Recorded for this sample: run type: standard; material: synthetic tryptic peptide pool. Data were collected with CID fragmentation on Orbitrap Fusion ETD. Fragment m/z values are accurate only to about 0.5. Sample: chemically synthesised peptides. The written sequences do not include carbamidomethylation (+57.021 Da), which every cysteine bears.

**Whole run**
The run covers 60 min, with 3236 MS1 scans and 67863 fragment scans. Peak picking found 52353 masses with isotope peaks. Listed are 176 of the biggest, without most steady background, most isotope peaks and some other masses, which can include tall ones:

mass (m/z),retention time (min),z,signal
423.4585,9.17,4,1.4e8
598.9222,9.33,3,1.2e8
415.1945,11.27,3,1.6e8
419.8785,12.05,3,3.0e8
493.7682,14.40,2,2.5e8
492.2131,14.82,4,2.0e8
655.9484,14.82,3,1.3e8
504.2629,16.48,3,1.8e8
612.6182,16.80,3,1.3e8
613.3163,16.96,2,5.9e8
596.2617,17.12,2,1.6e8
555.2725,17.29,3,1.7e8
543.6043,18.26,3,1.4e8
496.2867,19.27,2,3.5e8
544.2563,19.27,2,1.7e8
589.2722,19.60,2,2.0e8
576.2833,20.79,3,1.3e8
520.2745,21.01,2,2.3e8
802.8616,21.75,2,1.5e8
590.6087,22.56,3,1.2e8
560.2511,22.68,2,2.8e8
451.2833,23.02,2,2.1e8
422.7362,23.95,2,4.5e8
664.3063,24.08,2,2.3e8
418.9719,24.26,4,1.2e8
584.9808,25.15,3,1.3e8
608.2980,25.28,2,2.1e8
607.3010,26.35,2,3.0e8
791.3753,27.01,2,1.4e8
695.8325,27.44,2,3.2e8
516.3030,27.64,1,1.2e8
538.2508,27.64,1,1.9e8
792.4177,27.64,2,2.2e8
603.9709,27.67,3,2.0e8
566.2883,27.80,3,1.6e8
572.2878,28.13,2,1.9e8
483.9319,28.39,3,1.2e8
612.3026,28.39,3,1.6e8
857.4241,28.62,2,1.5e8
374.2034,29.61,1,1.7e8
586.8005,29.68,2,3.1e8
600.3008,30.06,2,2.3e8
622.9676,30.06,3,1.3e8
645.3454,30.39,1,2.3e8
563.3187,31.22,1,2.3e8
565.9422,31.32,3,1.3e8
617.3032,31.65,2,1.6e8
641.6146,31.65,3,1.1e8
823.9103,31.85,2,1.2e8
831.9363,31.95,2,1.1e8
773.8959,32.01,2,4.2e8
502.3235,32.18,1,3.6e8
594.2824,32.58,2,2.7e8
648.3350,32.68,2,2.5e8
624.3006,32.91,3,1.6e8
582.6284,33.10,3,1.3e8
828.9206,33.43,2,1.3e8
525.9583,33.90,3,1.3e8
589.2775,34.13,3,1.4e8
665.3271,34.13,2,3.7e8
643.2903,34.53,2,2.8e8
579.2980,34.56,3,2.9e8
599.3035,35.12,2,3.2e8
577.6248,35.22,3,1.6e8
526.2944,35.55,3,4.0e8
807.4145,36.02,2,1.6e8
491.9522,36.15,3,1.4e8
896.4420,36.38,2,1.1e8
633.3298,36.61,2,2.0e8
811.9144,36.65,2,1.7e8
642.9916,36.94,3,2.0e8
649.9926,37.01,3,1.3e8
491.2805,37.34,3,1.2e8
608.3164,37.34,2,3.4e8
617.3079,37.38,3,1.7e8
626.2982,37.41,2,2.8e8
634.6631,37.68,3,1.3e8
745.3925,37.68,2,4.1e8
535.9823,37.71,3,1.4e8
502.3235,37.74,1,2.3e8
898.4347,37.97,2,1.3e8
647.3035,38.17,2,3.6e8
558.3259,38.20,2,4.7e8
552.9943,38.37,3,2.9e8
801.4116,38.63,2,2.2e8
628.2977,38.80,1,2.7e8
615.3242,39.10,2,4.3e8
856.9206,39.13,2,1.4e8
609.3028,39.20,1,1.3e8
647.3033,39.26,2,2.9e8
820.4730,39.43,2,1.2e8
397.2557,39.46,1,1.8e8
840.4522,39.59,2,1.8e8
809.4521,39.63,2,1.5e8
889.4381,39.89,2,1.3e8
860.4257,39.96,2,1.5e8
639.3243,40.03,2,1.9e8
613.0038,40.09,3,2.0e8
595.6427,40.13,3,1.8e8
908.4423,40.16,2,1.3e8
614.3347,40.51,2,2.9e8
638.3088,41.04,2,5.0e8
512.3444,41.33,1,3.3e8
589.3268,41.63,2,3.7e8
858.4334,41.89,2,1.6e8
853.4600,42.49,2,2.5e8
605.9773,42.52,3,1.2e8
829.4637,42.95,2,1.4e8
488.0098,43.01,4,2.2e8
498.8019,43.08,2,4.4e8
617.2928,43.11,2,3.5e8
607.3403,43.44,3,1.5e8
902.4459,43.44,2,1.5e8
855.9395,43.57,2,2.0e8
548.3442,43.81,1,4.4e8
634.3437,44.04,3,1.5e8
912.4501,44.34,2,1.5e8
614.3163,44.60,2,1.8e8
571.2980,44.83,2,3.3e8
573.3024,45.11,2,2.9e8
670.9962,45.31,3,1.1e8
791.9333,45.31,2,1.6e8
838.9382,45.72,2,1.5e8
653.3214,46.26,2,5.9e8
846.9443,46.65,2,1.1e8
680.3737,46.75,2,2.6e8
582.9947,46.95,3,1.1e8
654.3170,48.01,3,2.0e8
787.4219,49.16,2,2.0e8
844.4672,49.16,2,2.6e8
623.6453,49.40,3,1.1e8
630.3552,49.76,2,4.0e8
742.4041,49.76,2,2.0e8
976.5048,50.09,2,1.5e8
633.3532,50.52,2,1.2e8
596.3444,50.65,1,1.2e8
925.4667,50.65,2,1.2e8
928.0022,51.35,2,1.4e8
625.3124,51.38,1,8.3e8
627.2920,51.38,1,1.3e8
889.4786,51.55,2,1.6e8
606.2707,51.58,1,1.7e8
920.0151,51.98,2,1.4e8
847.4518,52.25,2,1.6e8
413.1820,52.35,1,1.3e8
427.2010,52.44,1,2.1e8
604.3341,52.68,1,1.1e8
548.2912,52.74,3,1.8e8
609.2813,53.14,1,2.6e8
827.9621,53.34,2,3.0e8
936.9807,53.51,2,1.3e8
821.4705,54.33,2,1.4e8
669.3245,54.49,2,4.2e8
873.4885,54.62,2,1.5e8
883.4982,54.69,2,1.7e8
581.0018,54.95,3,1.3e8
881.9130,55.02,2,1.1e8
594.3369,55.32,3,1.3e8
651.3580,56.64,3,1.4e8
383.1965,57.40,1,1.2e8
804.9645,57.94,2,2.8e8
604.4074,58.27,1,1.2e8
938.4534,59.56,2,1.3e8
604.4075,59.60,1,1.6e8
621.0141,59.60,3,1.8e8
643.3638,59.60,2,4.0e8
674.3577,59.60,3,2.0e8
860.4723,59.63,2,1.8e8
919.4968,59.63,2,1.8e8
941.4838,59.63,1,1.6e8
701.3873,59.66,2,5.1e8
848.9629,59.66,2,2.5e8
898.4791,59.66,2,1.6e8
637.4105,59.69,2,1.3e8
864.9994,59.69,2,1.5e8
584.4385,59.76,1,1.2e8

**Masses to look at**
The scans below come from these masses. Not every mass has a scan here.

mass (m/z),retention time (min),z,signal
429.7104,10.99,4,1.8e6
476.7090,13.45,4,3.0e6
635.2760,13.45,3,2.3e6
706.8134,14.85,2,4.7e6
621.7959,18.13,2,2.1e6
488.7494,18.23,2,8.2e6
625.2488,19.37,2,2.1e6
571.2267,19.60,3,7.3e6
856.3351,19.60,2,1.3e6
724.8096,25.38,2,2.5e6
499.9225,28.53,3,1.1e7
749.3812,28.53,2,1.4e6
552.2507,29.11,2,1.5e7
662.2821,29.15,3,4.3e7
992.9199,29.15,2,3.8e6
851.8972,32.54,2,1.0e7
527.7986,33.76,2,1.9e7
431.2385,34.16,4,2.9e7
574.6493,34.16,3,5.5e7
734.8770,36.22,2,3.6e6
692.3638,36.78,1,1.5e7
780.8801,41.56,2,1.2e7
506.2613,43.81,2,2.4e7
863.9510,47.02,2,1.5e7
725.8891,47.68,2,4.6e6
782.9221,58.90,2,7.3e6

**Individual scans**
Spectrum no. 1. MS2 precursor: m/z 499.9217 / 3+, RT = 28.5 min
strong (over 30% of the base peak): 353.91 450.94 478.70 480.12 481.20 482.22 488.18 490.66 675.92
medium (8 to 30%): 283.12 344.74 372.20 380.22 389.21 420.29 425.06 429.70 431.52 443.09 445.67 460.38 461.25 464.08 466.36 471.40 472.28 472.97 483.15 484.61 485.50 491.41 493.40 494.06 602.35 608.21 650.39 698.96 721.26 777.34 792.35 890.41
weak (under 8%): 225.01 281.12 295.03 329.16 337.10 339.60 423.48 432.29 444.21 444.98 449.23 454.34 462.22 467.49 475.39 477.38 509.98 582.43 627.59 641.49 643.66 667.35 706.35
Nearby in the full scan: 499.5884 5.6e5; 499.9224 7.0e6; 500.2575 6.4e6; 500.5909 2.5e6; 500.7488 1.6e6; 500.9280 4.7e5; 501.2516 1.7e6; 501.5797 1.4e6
Ion assignments:
mz,ion
675.92,b12²⁺
353.91,b6²⁺
480.12,y4
450.94,b12³⁺
466.36,y12³⁺
608.21,y5
602.35,b11²⁺
890.41,b8
721.26,y6
792.35,y7
698.96,y12²⁺
650.39,y11²⁺
777.34,b7
445.67,b8²⁺
389.21,b7²⁺
494.06,parent-H2O³⁺
344.74,b6-H2O²⁺
380.22,b7-H2O²⁺
706.35,b6
295.03,y2
509.98,b9²⁺
449.23,b4
First choice: TPLHWAAIKGQM(+15.99)E
Estimated confidence: confident, 99%
Also possible: none

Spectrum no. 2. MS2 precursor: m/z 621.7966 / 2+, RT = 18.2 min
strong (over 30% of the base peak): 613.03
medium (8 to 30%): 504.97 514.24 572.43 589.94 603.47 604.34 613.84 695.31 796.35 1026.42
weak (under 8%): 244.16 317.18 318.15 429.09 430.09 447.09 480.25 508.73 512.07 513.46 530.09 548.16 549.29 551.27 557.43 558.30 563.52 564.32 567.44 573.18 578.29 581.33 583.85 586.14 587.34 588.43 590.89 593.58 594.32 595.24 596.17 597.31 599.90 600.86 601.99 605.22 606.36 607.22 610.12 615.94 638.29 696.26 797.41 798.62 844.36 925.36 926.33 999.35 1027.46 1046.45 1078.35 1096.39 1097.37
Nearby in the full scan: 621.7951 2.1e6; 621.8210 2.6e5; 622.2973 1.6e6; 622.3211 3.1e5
Ion assignments:
mz,ion
613.03,parent-H2O²⁺
796.35,y8
695.31,y7
504.97,y10-H2O²⁺
1026.42,y10
514.24,y10²⁺
797.41,y8 13C
548.16,b5
1096.39,b11
1027.46,y10 13C
605.22,b6
926.33,b9
530.09,b5-H2O
429.09,b4-H2O
925.36,y9
447.09,b4
480.25,y4
1097.37,b11 13C
638.29,y6
551.27,y5
549.29,b5 13C
317.18,y3
1078.35,b11-H2O
606.36,b6 13C
First choice: TDTETGSAYAVK
Estimated confidence: confident, 99%
Also possible: none

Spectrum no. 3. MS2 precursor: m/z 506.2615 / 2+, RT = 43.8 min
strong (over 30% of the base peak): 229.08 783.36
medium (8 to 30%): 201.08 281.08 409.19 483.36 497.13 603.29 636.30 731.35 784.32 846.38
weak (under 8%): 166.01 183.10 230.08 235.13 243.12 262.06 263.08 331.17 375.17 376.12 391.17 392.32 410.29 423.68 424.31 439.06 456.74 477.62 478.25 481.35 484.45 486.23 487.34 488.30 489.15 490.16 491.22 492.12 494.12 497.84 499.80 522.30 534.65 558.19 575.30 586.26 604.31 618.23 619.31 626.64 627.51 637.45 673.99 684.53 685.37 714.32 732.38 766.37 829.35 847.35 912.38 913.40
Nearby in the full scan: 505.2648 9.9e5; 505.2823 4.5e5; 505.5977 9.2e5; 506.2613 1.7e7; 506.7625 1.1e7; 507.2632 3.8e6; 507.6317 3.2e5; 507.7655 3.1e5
Ion assignments:
mz,ion
783.36,y6
229.08,b2
784.32,y6 13C
201.08,a2
636.30,y5
846.38,b7
409.19,y3
603.29,b5
281.08,y2
497.13,parent-H2O²⁺
731.35,b6
637.45,y5 13C
912.38,y7
522.30,y4
376.12,b3
166.01,y1
490.16,b4
847.35,b7 13C
586.26,b5-NH3
263.08,y2-H2O
829.35,b7-NH3
618.23,y5-H2O
913.40,y7 13C
604.31,b5 13C
410.29,y3 13C
732.38,b6 13C
First choice: VEFNLKDF
Estimated confidence: confident, 99%
Also possible: none

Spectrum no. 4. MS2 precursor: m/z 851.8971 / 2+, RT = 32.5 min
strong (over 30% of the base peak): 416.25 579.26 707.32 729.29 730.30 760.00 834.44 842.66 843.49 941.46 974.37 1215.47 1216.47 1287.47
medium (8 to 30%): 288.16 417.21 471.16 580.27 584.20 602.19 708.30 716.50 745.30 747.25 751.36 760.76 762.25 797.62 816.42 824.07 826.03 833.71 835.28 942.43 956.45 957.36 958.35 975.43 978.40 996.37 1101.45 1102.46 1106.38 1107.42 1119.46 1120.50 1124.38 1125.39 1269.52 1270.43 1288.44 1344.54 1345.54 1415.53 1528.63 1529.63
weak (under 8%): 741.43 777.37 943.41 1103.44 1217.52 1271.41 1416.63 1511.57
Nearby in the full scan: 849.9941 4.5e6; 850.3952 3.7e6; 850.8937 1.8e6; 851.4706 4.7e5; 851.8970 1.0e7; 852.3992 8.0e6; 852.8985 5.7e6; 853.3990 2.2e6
Ion assignments:
mz,ion
579.26,y4
760.00,y12²⁺
416.25,y3
707.32,y5
941.46,y7
1215.47,y9
842.66,parent-H2O²⁺
1287.47,b11
1216.47,y9 13C
1101.45,y8
942.43,y7 13C
716.50,y11²⁺
1102.46,y8 13C
1124.38,b10
708.30,y5 13C
1288.44,b11 13C
580.27,y4 13C
1270.43,b11-NH3
288.16,y2
1528.63,b13
745.30,b7-NH3
417.21,y3 13C
1125.39,b10 13C
584.20,b6-H2O
816.42,y13²⁺
471.16,y7²⁺ or b5-NH3
762.25,b7
1415.53,b12
1529.63,b13 13C
978.40,b9-H2O
1344.54,y10
996.37,b9
1107.42,b10-NH3
1269.52,b11-H2O
1345.54,y10 13C
1106.38,b10-H2O
602.19,b6
1416.63,b12 13C
1271.41,b11-NH3 13C
1511.57,b13-NH3
First choice: ALSSENCSFQYQLR
Estimated confidence: confident, 99%
Also possible: none

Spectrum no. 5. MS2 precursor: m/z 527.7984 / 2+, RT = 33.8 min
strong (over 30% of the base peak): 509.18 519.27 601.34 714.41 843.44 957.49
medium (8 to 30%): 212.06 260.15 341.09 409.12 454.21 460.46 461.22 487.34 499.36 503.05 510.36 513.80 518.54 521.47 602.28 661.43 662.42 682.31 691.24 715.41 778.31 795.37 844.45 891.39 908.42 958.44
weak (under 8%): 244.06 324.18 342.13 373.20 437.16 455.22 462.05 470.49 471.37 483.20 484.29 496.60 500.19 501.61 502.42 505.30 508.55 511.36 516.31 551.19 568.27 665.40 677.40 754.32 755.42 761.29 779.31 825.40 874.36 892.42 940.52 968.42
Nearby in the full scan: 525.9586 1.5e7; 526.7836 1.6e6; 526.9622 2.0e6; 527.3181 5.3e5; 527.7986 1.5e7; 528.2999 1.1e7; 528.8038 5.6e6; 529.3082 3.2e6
Ion assignments:
mz,ion
843.44,y7
714.41,y6
957.49,y8
601.34,y5
212.06,b2
341.09,b3
891.39,b8-NH3
844.45,y7 13C
454.21,b4
778.31,b7-NH3
958.44,y8 13C
795.37,b7
260.15,y2
715.41,y6 13C
908.42,b8
487.34,y4
602.28,y5 13C
682.31,b6
437.16,b4-NH3
940.52,y8-NH3
568.27,b5
551.19,b5-NH3
892.42,b8-NH3 13C
825.40,y7-H2O
373.20,y3
324.18,b3-NH3
455.22,b4 13C
779.31,b7-NH3 13C
First choice: PNELNNLIK
Estimated confidence: confident, 99%
Also possible: none

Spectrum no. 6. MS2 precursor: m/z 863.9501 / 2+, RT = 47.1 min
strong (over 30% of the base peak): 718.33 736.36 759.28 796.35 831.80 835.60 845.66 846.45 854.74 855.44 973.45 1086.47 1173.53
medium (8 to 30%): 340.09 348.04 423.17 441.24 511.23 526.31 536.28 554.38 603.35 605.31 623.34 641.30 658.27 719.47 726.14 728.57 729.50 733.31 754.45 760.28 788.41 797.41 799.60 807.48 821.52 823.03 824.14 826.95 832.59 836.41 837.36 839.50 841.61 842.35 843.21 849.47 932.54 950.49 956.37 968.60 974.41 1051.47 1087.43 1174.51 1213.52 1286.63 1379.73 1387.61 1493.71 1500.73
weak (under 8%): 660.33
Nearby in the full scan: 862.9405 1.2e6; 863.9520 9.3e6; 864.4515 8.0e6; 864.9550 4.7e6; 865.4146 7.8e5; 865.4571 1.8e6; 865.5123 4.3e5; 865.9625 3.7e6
Ion assignments:
mz,ion
1173.53,y10
973.45,y8
854.74,parent-H2O²⁺
759.28,y6
1086.47,y9
736.36,b7-H2O
658.27,y5
849.47,b8-H2O
974.41,y8 13C
1174.51,y10 13C
1286.63,y11
536.28,b5-H2O
423.17,b4-H2O
623.34,b6-H2O
511.23,y4
754.45,b7
1387.61,y12
641.30,b6
950.49,b9-H2O
554.38,b5
340.09,b3
842.35,y7-H2O
968.60,b9
760.28,y6 13C
1379.73,b12
839.50,a8
1500.73,y13
441.24,b4
348.04,y3
1087.43,y9 13C
956.37,y8-NH3
526.31,a5
1493.71,b13
First choice: PELTLSLLTTM(+15.99)YNSK
Estimated confidence: confident, 99%
Also possible: none

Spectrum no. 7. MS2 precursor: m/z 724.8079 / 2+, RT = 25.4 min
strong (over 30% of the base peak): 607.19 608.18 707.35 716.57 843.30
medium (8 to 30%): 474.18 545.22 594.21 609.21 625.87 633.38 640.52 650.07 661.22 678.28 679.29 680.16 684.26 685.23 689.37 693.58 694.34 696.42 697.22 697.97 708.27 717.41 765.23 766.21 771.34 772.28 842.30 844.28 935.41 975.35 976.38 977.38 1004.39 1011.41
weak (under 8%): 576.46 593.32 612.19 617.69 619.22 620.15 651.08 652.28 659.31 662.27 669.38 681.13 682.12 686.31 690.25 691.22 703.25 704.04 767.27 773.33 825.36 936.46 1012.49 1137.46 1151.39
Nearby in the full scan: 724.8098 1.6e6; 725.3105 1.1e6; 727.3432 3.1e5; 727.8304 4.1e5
Ion assignments:
mz,ion
716.57,parent-NH3²⁺
607.19,y6
842.30,b9
678.28,y7
765.23,y8
771.34,b8
684.26,b7
474.18,b5
975.35,y10
825.36,b9-NH3
1151.39,b13-NH3
First choice: GAGQCPLSAPAGTM(+15.99)D
Estimated confidence: tentative, 45%
Also possible: none

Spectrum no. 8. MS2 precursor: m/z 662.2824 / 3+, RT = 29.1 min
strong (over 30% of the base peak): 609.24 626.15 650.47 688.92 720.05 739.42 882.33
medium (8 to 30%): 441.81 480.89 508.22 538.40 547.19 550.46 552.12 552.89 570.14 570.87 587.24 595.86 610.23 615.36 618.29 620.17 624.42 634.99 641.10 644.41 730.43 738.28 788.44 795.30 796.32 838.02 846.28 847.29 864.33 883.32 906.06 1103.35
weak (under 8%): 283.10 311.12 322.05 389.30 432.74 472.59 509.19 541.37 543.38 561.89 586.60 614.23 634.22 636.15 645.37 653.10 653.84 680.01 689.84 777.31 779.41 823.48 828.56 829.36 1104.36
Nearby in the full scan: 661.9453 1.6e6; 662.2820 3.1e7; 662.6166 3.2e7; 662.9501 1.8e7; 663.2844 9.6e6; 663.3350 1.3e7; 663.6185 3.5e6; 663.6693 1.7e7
Ion assignments:
mz,ion
609.24,y4
882.33,y7
688.92,b12²⁺
739.42,b13²⁺
720.05,y12²⁺
795.30,y6
838.02,y14²⁺
508.22,y3
570.14,y9²⁺
595.86,b10²⁺
552.12,b9²⁺
846.28,b7
644.41,b5
547.19,b4
738.28,y5
883.32,y7 13C
610.23,y4 13C
624.42,b11²⁺
441.81,y7²⁺
796.32,y6 13C
615.36,b11-H2O²⁺
906.06,b15²⁺
1103.35,b9
864.33,y7-H2O
847.29,b7 13C
788.44,y13²⁺
730.43,b13-H2O²⁺
509.19,y3 13C
1104.36,b9 13C
283.10,a2
777.31,y6-H2O
322.05,y2
311.12,b2
614.23,y10²⁺
823.48,b14-H2O²⁺
543.38,b9-H2O²⁺
645.37,b5 13C
779.41,y13-H2O²⁺
First choice: FYVHPDSPCSGETWM(+15.99)R
Estimated confidence: confident, 99%
Also possible: none

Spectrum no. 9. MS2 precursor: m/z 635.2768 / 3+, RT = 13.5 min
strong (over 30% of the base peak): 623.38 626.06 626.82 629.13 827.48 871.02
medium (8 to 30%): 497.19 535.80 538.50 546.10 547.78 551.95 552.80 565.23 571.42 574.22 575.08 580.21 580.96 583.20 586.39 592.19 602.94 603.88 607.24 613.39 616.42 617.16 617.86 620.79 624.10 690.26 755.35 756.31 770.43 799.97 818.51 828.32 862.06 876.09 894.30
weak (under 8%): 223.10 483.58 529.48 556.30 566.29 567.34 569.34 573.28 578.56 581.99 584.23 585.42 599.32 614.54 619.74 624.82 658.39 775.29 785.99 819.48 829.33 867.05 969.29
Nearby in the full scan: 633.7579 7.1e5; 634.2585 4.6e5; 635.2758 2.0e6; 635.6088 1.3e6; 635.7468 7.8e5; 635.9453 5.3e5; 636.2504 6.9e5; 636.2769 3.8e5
Ion assignments:
mz,ion
827.48,y13²⁺
871.02,y14²⁺
629.13,parent-H2O³⁺
565.23,y9²⁺
770.43,y12²⁺
799.97,b12²⁺
602.94,b9²⁺
497.19,a4
538.50,b8²⁺
690.26,y11²⁺
624.82,y10-H2O²⁺
223.10,a2
775.29,b6
556.30,y9-H2O²⁺
483.58,y8²⁺
First choice: YSNCLHYHERTHTGE
Estimated confidence: confident, 99%
Also possible: none

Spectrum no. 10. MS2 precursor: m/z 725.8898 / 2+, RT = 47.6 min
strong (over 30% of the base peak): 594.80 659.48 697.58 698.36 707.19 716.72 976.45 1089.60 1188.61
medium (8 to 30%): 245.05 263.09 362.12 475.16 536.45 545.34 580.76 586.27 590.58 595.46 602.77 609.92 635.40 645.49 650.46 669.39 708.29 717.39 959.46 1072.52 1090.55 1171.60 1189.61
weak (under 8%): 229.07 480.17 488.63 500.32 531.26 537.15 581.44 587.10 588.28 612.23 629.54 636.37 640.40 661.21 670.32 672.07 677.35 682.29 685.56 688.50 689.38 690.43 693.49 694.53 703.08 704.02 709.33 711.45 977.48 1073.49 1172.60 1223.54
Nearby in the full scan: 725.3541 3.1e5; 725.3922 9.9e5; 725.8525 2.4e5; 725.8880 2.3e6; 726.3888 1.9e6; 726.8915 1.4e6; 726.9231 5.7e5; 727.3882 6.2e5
Ion assignments:
mz,ion
1188.61,b10
716.72,parent-H2O²⁺
659.48,b11²⁺
594.80,b10²⁺
1089.60,b9
976.45,b8
545.34,b9²⁺
1171.60,b10-NH3
245.05,y2-H2O
1189.61,b10 13C
1072.52,b9-NH3
959.46,b8-NH3
263.09,y2
475.16,y4
1090.55,b9 13C
362.12,y3
1223.54,y10
977.48,b8 13C
677.35,b6
1172.60,b10-NH3 13C
588.28,y5
612.23,y10²⁺
1073.49,b9-NH3 13C
First choice: QVAQLHWILVED
Estimated confidence: confident, 99%
Also possible: none

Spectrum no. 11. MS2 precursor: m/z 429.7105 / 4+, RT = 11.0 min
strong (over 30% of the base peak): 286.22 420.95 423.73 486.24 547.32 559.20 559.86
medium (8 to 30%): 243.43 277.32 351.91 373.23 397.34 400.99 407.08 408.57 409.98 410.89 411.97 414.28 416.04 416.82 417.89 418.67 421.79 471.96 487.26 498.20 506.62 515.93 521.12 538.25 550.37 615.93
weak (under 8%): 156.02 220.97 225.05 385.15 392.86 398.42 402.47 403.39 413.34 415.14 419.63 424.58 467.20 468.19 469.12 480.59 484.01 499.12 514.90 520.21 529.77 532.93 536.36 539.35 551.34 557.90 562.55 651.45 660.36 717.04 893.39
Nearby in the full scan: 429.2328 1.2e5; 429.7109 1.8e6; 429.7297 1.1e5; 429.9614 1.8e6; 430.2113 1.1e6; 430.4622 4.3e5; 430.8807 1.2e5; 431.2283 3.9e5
Ion assignments:
mz,ion
559.20,y9²⁺
486.24,b4
407.08,b10³⁺
550.37,y9-H2O²⁺
515.93,y8²⁺
487.26,b4 13C
615.93,y10²⁺
373.23,y9³⁺
521.12,b13³⁺
397.34,y3
498.20,y4
471.96,b8-H2O²⁺
468.19,b4-H2O
156.02,y1
893.39,y7
660.36,b11²⁺
385.15,b3
717.04,b12²⁺
First choice: NRNTLSHHEETLQH
Estimated confidence: confident, 99%
Also possible: none

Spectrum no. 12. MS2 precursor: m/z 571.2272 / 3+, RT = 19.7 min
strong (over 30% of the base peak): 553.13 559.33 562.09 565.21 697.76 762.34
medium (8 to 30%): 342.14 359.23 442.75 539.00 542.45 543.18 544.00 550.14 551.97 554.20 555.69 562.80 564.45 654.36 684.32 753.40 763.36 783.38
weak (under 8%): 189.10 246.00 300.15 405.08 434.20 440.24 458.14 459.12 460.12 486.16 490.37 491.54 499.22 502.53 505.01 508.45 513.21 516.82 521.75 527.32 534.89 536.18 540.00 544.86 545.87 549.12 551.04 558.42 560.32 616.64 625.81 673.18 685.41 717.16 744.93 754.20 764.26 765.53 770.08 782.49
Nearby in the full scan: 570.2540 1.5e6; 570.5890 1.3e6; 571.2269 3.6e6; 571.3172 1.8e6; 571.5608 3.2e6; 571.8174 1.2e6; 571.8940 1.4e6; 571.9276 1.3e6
Ion assignments:
mz,ion
762.34,y13²⁺
565.21,parent-H2O³⁺
697.76,y12²⁺ or b13²⁺
654.36,y11²⁺
753.40,y13-H2O²⁺
542.45,y14³⁺
189.10,b2
300.15,b3-H2O
405.08,b4
625.81,y10²⁺
First choice: STESGDAFHGEQM(+15.99)HY
Estimated confidence: confident, 98%
Also possible: none

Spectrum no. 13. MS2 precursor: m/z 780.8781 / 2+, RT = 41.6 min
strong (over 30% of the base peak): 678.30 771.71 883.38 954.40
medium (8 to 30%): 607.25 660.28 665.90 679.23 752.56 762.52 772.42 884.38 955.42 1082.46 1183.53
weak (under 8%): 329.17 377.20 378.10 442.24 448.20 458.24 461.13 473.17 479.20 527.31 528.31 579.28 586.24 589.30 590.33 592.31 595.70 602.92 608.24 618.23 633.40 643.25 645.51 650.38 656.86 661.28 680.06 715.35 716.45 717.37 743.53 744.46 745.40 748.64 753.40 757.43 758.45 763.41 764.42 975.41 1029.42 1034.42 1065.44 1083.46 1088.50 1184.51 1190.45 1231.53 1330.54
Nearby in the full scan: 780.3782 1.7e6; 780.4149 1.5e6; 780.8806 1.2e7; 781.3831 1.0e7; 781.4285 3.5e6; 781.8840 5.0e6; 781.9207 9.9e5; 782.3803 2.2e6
Ion assignments:
mz,ion
883.38,y8
954.40,y9
678.30,b6
771.71,parent-H2O²⁺
665.90,y12²⁺
884.38,y8 13C
660.28,b6-H2O
607.25,b5
1183.53,y11
1082.46,y10
955.42,y9 13C
679.23,b6 13C
589.30,b5-H2O
586.24,y5
1065.44,y10-NH3
479.20,b4
473.17,y4
378.10,b3
975.41,b9
1330.54,y12
461.13,b4-H2O
442.24,y8²⁺
1184.51,y11 13C
650.38,a6
1088.50,b10
1083.46,y10 13C
608.24,b5 13C
579.28,a5
592.31,y11²⁺
First choice: MVFTQAPAEIM(+15.99)GHL
Estimated confidence: confident, 99%
Also possible: none

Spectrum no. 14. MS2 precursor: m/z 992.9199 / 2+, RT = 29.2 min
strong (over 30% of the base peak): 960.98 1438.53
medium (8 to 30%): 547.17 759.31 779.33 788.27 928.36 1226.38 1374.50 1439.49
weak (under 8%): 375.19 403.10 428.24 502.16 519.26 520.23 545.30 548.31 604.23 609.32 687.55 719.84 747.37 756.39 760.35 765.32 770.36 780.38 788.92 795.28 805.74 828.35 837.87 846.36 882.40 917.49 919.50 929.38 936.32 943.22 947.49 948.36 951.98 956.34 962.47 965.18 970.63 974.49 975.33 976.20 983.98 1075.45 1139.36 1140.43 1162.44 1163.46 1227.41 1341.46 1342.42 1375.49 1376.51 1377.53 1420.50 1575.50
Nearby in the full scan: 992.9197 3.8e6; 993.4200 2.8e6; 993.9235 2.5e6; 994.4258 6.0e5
Same neutral mass as scan 8, at another charge and at about the same time. The peaks in common include that scan's b4, b7, y4, y6, y12²⁺, y13²⁺ and y14²⁺.
Ion assignments:
mz,ion
1438.53,y12
1226.38,y10
1439.49,y12 13C
547.17,b4
788.27,y13²⁺
759.31,b6
779.33,y13-H2O²⁺
519.26,a4
1139.36,y9
983.98,parent-H2O²⁺
1162.44,a10
846.36,b7
1376.51,b12
837.87,y14²⁺
719.84,y12²⁺
1341.46,y11
1075.45,a9
609.32,y4
1227.41,y10 13C
548.31,b4 13C
828.35,b7-H2O
1575.50,y13
1420.50,y12-H2O
760.35,b6 13C
1140.43,y9 13C
1377.53,b12 13C
1342.42,y11 13C
795.28,y6
First choice: FYVHPDSPCSGETWM(+15.99)R
Estimated confidence: confident, 98%
Also possible: none

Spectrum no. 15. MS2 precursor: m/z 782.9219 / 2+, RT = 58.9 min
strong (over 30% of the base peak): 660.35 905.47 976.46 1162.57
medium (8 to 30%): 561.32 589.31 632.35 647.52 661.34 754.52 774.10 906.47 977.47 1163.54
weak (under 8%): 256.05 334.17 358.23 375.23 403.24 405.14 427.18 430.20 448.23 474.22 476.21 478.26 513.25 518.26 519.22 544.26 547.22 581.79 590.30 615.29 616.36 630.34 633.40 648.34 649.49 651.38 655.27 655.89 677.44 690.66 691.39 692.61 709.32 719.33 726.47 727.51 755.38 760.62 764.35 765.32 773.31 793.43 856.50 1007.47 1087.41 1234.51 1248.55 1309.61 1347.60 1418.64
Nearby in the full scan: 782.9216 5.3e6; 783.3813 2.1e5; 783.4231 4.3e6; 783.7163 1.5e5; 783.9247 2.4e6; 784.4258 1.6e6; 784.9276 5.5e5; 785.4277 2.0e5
Ion assignments:
mz,ion
905.47,y8
976.46,y9
660.35,b6
1162.57,y10
589.31,b5
906.47,y8 13C
977.47,y9 13C
1163.54,y10 13C
561.32,a5
632.35,a6
661.34,b6 13C
774.10,parent-H2O²⁺
375.23,a4
403.24,b4
655.27,y11²⁺
726.47,y13²⁺
1309.61,y11
590.30,b5 13C
709.32,y6
1418.64,b13
256.05,b3
581.79,y10²⁺
1347.60,b12
1234.51,b11
856.50,b8
1087.41,b10
478.26,y4
First choice: IAAFWAPVCAFLAK
Estimated confidence: confident, 99%
Also possible: none

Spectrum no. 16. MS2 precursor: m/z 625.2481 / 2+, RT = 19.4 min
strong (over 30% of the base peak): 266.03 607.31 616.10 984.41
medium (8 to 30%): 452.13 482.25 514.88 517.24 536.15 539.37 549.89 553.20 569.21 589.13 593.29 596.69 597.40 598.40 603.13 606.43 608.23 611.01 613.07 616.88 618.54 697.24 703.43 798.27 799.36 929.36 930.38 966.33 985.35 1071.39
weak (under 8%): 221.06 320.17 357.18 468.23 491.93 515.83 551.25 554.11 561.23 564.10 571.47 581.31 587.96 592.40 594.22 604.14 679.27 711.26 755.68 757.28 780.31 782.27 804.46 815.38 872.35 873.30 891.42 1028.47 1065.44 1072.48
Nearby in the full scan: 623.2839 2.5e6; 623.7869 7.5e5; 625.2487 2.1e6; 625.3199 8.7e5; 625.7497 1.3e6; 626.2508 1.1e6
Ion assignments:
mz,ion
616.10,parent-H2O²⁺
984.41,b9
266.03,y2
798.27,y7 or b8
452.13,y3 or b4
1071.39,b10
553.20,y4
697.24,b7
985.35,b9 13C
966.33,b9-H2O
536.15,y4-NH3 or b10²⁺
679.27,b7-H2O
1072.48,b10 13C
554.11,y4 13C
711.26,y6
First choice: DHAQSSATWSC
Estimated confidence: confident, 99%
Also possible: none

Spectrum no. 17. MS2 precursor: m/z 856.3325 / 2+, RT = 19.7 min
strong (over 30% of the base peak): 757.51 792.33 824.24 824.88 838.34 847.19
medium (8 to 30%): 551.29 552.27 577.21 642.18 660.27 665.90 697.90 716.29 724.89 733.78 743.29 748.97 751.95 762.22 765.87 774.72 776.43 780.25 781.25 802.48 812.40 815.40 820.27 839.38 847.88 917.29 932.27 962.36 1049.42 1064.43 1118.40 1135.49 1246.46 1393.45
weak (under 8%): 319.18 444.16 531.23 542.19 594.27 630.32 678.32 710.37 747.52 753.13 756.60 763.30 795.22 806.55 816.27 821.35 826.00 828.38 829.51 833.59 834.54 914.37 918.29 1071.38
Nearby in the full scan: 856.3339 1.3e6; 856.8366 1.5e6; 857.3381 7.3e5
Ion assignments:
mz,ion
847.19,parent-H2O²⁺
765.87,b14²⁺
917.29,y7
780.25,y6
932.27,b9
697.90,y12²⁺
1135.49,y9
1064.43,y8
762.22,y6-H2O or y13²⁺
1118.40,b11
1246.46,b12
577.21,b6
1393.45,b13
914.37,b9-H2O
918.29,y7 13C
630.32,b7-H2O
795.22,b8
594.27,y4
319.18,y2
444.16,b5-H2O
First choice: STESGDAFHGEQM(+15.99)HY
Estimated confidence: confident, 99%
Also possible: none

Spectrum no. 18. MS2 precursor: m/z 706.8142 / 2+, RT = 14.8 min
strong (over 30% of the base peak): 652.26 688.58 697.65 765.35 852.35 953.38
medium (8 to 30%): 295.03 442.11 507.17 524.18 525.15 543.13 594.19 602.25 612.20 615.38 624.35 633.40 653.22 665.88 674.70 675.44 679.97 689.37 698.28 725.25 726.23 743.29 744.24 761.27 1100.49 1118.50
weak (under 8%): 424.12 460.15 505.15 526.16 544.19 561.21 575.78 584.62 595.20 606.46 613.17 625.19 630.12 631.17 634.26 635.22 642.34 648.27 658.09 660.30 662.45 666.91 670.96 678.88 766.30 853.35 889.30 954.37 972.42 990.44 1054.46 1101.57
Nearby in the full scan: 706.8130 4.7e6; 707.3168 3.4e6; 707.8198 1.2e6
Ion assignments:
mz,ion
652.26,y5
852.35,y7
697.65,parent-H2O²⁺
953.38,y8
765.35,y6
1118.50,b10
744.24,b7-NH3
524.18,y4
543.13,b5-H2O
295.03,y2
633.40,b11²⁺ or y11-H2O²⁺
653.22,y5 13C
743.29,b7-H2O
442.11,b4-H2O
1100.49,b10-H2O
761.27,b7
507.17,y4-NH3
853.35,y7 13C
1054.46,y9
561.21,b5
460.15,b4
990.44,b9
630.12,b6-H2O
648.27,b6
642.34,y11²⁺
954.37,y8 13C
889.30,b8
972.42,b9-H2O
766.30,y6 13C
First choice: EDNTTSIKTQM(+15.99)E
Estimated confidence: confident, 99%
Also possible: none

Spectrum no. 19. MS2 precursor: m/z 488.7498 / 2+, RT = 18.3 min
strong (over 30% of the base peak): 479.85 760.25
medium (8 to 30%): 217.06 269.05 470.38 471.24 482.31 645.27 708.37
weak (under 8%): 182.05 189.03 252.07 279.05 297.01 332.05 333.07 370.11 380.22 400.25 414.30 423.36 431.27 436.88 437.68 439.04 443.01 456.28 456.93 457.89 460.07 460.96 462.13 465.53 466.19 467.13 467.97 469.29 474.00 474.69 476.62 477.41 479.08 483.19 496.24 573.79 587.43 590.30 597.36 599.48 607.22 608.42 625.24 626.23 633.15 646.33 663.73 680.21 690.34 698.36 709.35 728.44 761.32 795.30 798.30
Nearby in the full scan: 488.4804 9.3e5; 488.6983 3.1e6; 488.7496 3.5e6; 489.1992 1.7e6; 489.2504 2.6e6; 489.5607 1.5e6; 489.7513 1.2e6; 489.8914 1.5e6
Ion assignments:
mz,ion
479.85,parent-H2O²⁺
708.37,y6
269.05,b2
469.29,b4
279.05,y2
795.30,b7
607.22,y5
680.21,b6-H2O
709.35,y6 13C
698.36,b6
380.22,y3
182.05,y1
First choice: MHTVKTPY
Estimated confidence: confident, 99%
Also possible: none

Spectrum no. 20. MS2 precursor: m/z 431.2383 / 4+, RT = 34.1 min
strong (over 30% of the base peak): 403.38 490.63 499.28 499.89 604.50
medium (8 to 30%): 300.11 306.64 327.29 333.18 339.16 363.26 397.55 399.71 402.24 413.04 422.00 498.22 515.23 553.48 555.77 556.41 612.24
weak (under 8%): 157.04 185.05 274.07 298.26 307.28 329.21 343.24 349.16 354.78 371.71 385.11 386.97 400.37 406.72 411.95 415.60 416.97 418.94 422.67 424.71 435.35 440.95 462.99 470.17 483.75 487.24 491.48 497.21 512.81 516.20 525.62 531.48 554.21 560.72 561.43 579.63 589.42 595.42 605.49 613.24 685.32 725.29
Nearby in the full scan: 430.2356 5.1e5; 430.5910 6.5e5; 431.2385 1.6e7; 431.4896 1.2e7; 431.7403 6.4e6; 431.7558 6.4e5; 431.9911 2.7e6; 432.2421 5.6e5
Ion assignments:
mz,ion
403.38,y11³⁺
499.28,y9²⁺
604.50,y11²⁺
515.23,b5
612.24,b6
363.26,b7²⁺
555.77,y10²⁺
333.18,y9³⁺
402.24,b4
399.71,y7²⁺
613.24,b6 13C
516.20,b5 13C
274.07,b2
685.32,y6
First choice: WSGALPLQALGSHKEK
Estimated confidence: confident, 99%
Also possible: none

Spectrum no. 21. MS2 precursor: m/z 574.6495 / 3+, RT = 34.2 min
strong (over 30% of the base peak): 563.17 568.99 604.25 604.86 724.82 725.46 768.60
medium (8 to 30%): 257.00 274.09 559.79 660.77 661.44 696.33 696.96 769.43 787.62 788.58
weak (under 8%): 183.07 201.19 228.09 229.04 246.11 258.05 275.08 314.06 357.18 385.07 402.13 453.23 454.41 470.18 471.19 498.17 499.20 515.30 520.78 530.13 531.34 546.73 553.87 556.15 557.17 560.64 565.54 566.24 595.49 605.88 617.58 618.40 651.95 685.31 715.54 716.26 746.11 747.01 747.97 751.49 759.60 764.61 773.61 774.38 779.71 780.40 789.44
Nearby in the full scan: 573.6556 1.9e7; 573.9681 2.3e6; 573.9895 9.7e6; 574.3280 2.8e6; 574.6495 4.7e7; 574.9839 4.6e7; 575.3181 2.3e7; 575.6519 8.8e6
Same neutral mass as scan 20, in a different charge state and at about the same time. The peaks in common include scan 20's b2, b4, b5 and y11²⁺.
Ion assignments:
mz,ion
724.82,y14²⁺
768.60,y15²⁺
604.25,y11²⁺
568.99,parent-H2O³⁺
660.77,y12²⁺
788.58,b15²⁺
274.09,b2
696.33,y13²⁺
246.11,a2
402.13,b4
515.30,b5
780.40,y7-H2O
First choice: WSGALPLQALGSHKEK
Estimated confidence: confident, 99%
Also possible: none

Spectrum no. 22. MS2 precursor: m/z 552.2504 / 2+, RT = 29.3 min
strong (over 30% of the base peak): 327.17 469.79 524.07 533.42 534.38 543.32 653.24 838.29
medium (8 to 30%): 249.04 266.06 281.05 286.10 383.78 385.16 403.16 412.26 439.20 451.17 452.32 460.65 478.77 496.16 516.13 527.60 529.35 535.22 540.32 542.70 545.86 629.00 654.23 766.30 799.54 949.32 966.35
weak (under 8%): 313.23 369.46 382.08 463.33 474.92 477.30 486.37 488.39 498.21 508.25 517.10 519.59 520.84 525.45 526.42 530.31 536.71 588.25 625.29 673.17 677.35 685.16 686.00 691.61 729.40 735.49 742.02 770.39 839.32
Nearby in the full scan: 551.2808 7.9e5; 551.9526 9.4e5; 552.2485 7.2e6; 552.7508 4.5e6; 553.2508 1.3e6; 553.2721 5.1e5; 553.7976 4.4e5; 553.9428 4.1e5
Ion assignments:
mz,ion
469.79,b8²⁺
543.32,parent-H2O²⁺
653.24,b5
838.29,y7
327.17,b5²⁺
383.78,b6²⁺
451.17,y4
412.26,b7²⁺
766.30,b6
966.35,y8
516.13,b4
249.04,b2-NH3
949.32,y8-NH3
266.06,b2
654.23,b5 13C
281.05,y2
498.21,b4-H2O
839.32,y7 13C
588.25,y5
625.29,a5
First choice: HQSYHIGDF
Estimated confidence: confident, 99%
Also possible: none

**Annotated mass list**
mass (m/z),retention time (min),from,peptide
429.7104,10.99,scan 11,NRNTLSHHEETLQH
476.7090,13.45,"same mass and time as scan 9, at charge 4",YSNCLHYHERTHTGE
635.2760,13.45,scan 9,YSNCLHYHERTHTGE
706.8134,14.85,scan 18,EDNTTSIKTQM(+15.99)E
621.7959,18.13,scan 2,TDTETGSAYAVK
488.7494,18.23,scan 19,MHTVKTPY
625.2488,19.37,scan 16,DHAQSSATWSC
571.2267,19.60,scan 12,STESGDAFHGEQM(+15.99)HY
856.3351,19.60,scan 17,STESGDAFHGEQM(+15.99)HY
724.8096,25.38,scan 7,GAGQCPLSAPAGTM(+15.99)D (only a guess)
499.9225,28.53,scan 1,TPLHWAAIKGQM(+15.99)E
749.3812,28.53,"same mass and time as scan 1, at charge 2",TPLHWAAIKGQM(+15.99)E
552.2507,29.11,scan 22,HQSYHIGDF
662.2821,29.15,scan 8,FYVHPDSPCSGETWM(+15.99)R
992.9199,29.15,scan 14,FYVHPDSPCSGETWM(+15.99)R
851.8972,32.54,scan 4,ALSSENCSFQYQLR
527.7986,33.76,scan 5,PNELNNLIK
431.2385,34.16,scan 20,WSGALPLQALGSHKEK
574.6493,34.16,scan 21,WSGALPLQALGSHKEK
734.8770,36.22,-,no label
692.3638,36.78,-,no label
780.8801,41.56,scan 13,MVFTQAPAEIM(+15.99)GHL
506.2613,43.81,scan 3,VEFNLKDF
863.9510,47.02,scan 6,PELTLSLLTTM(+15.99)YNSK
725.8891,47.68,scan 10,QVAQLHWILVED
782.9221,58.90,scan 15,IAAFWAPVCAFLAK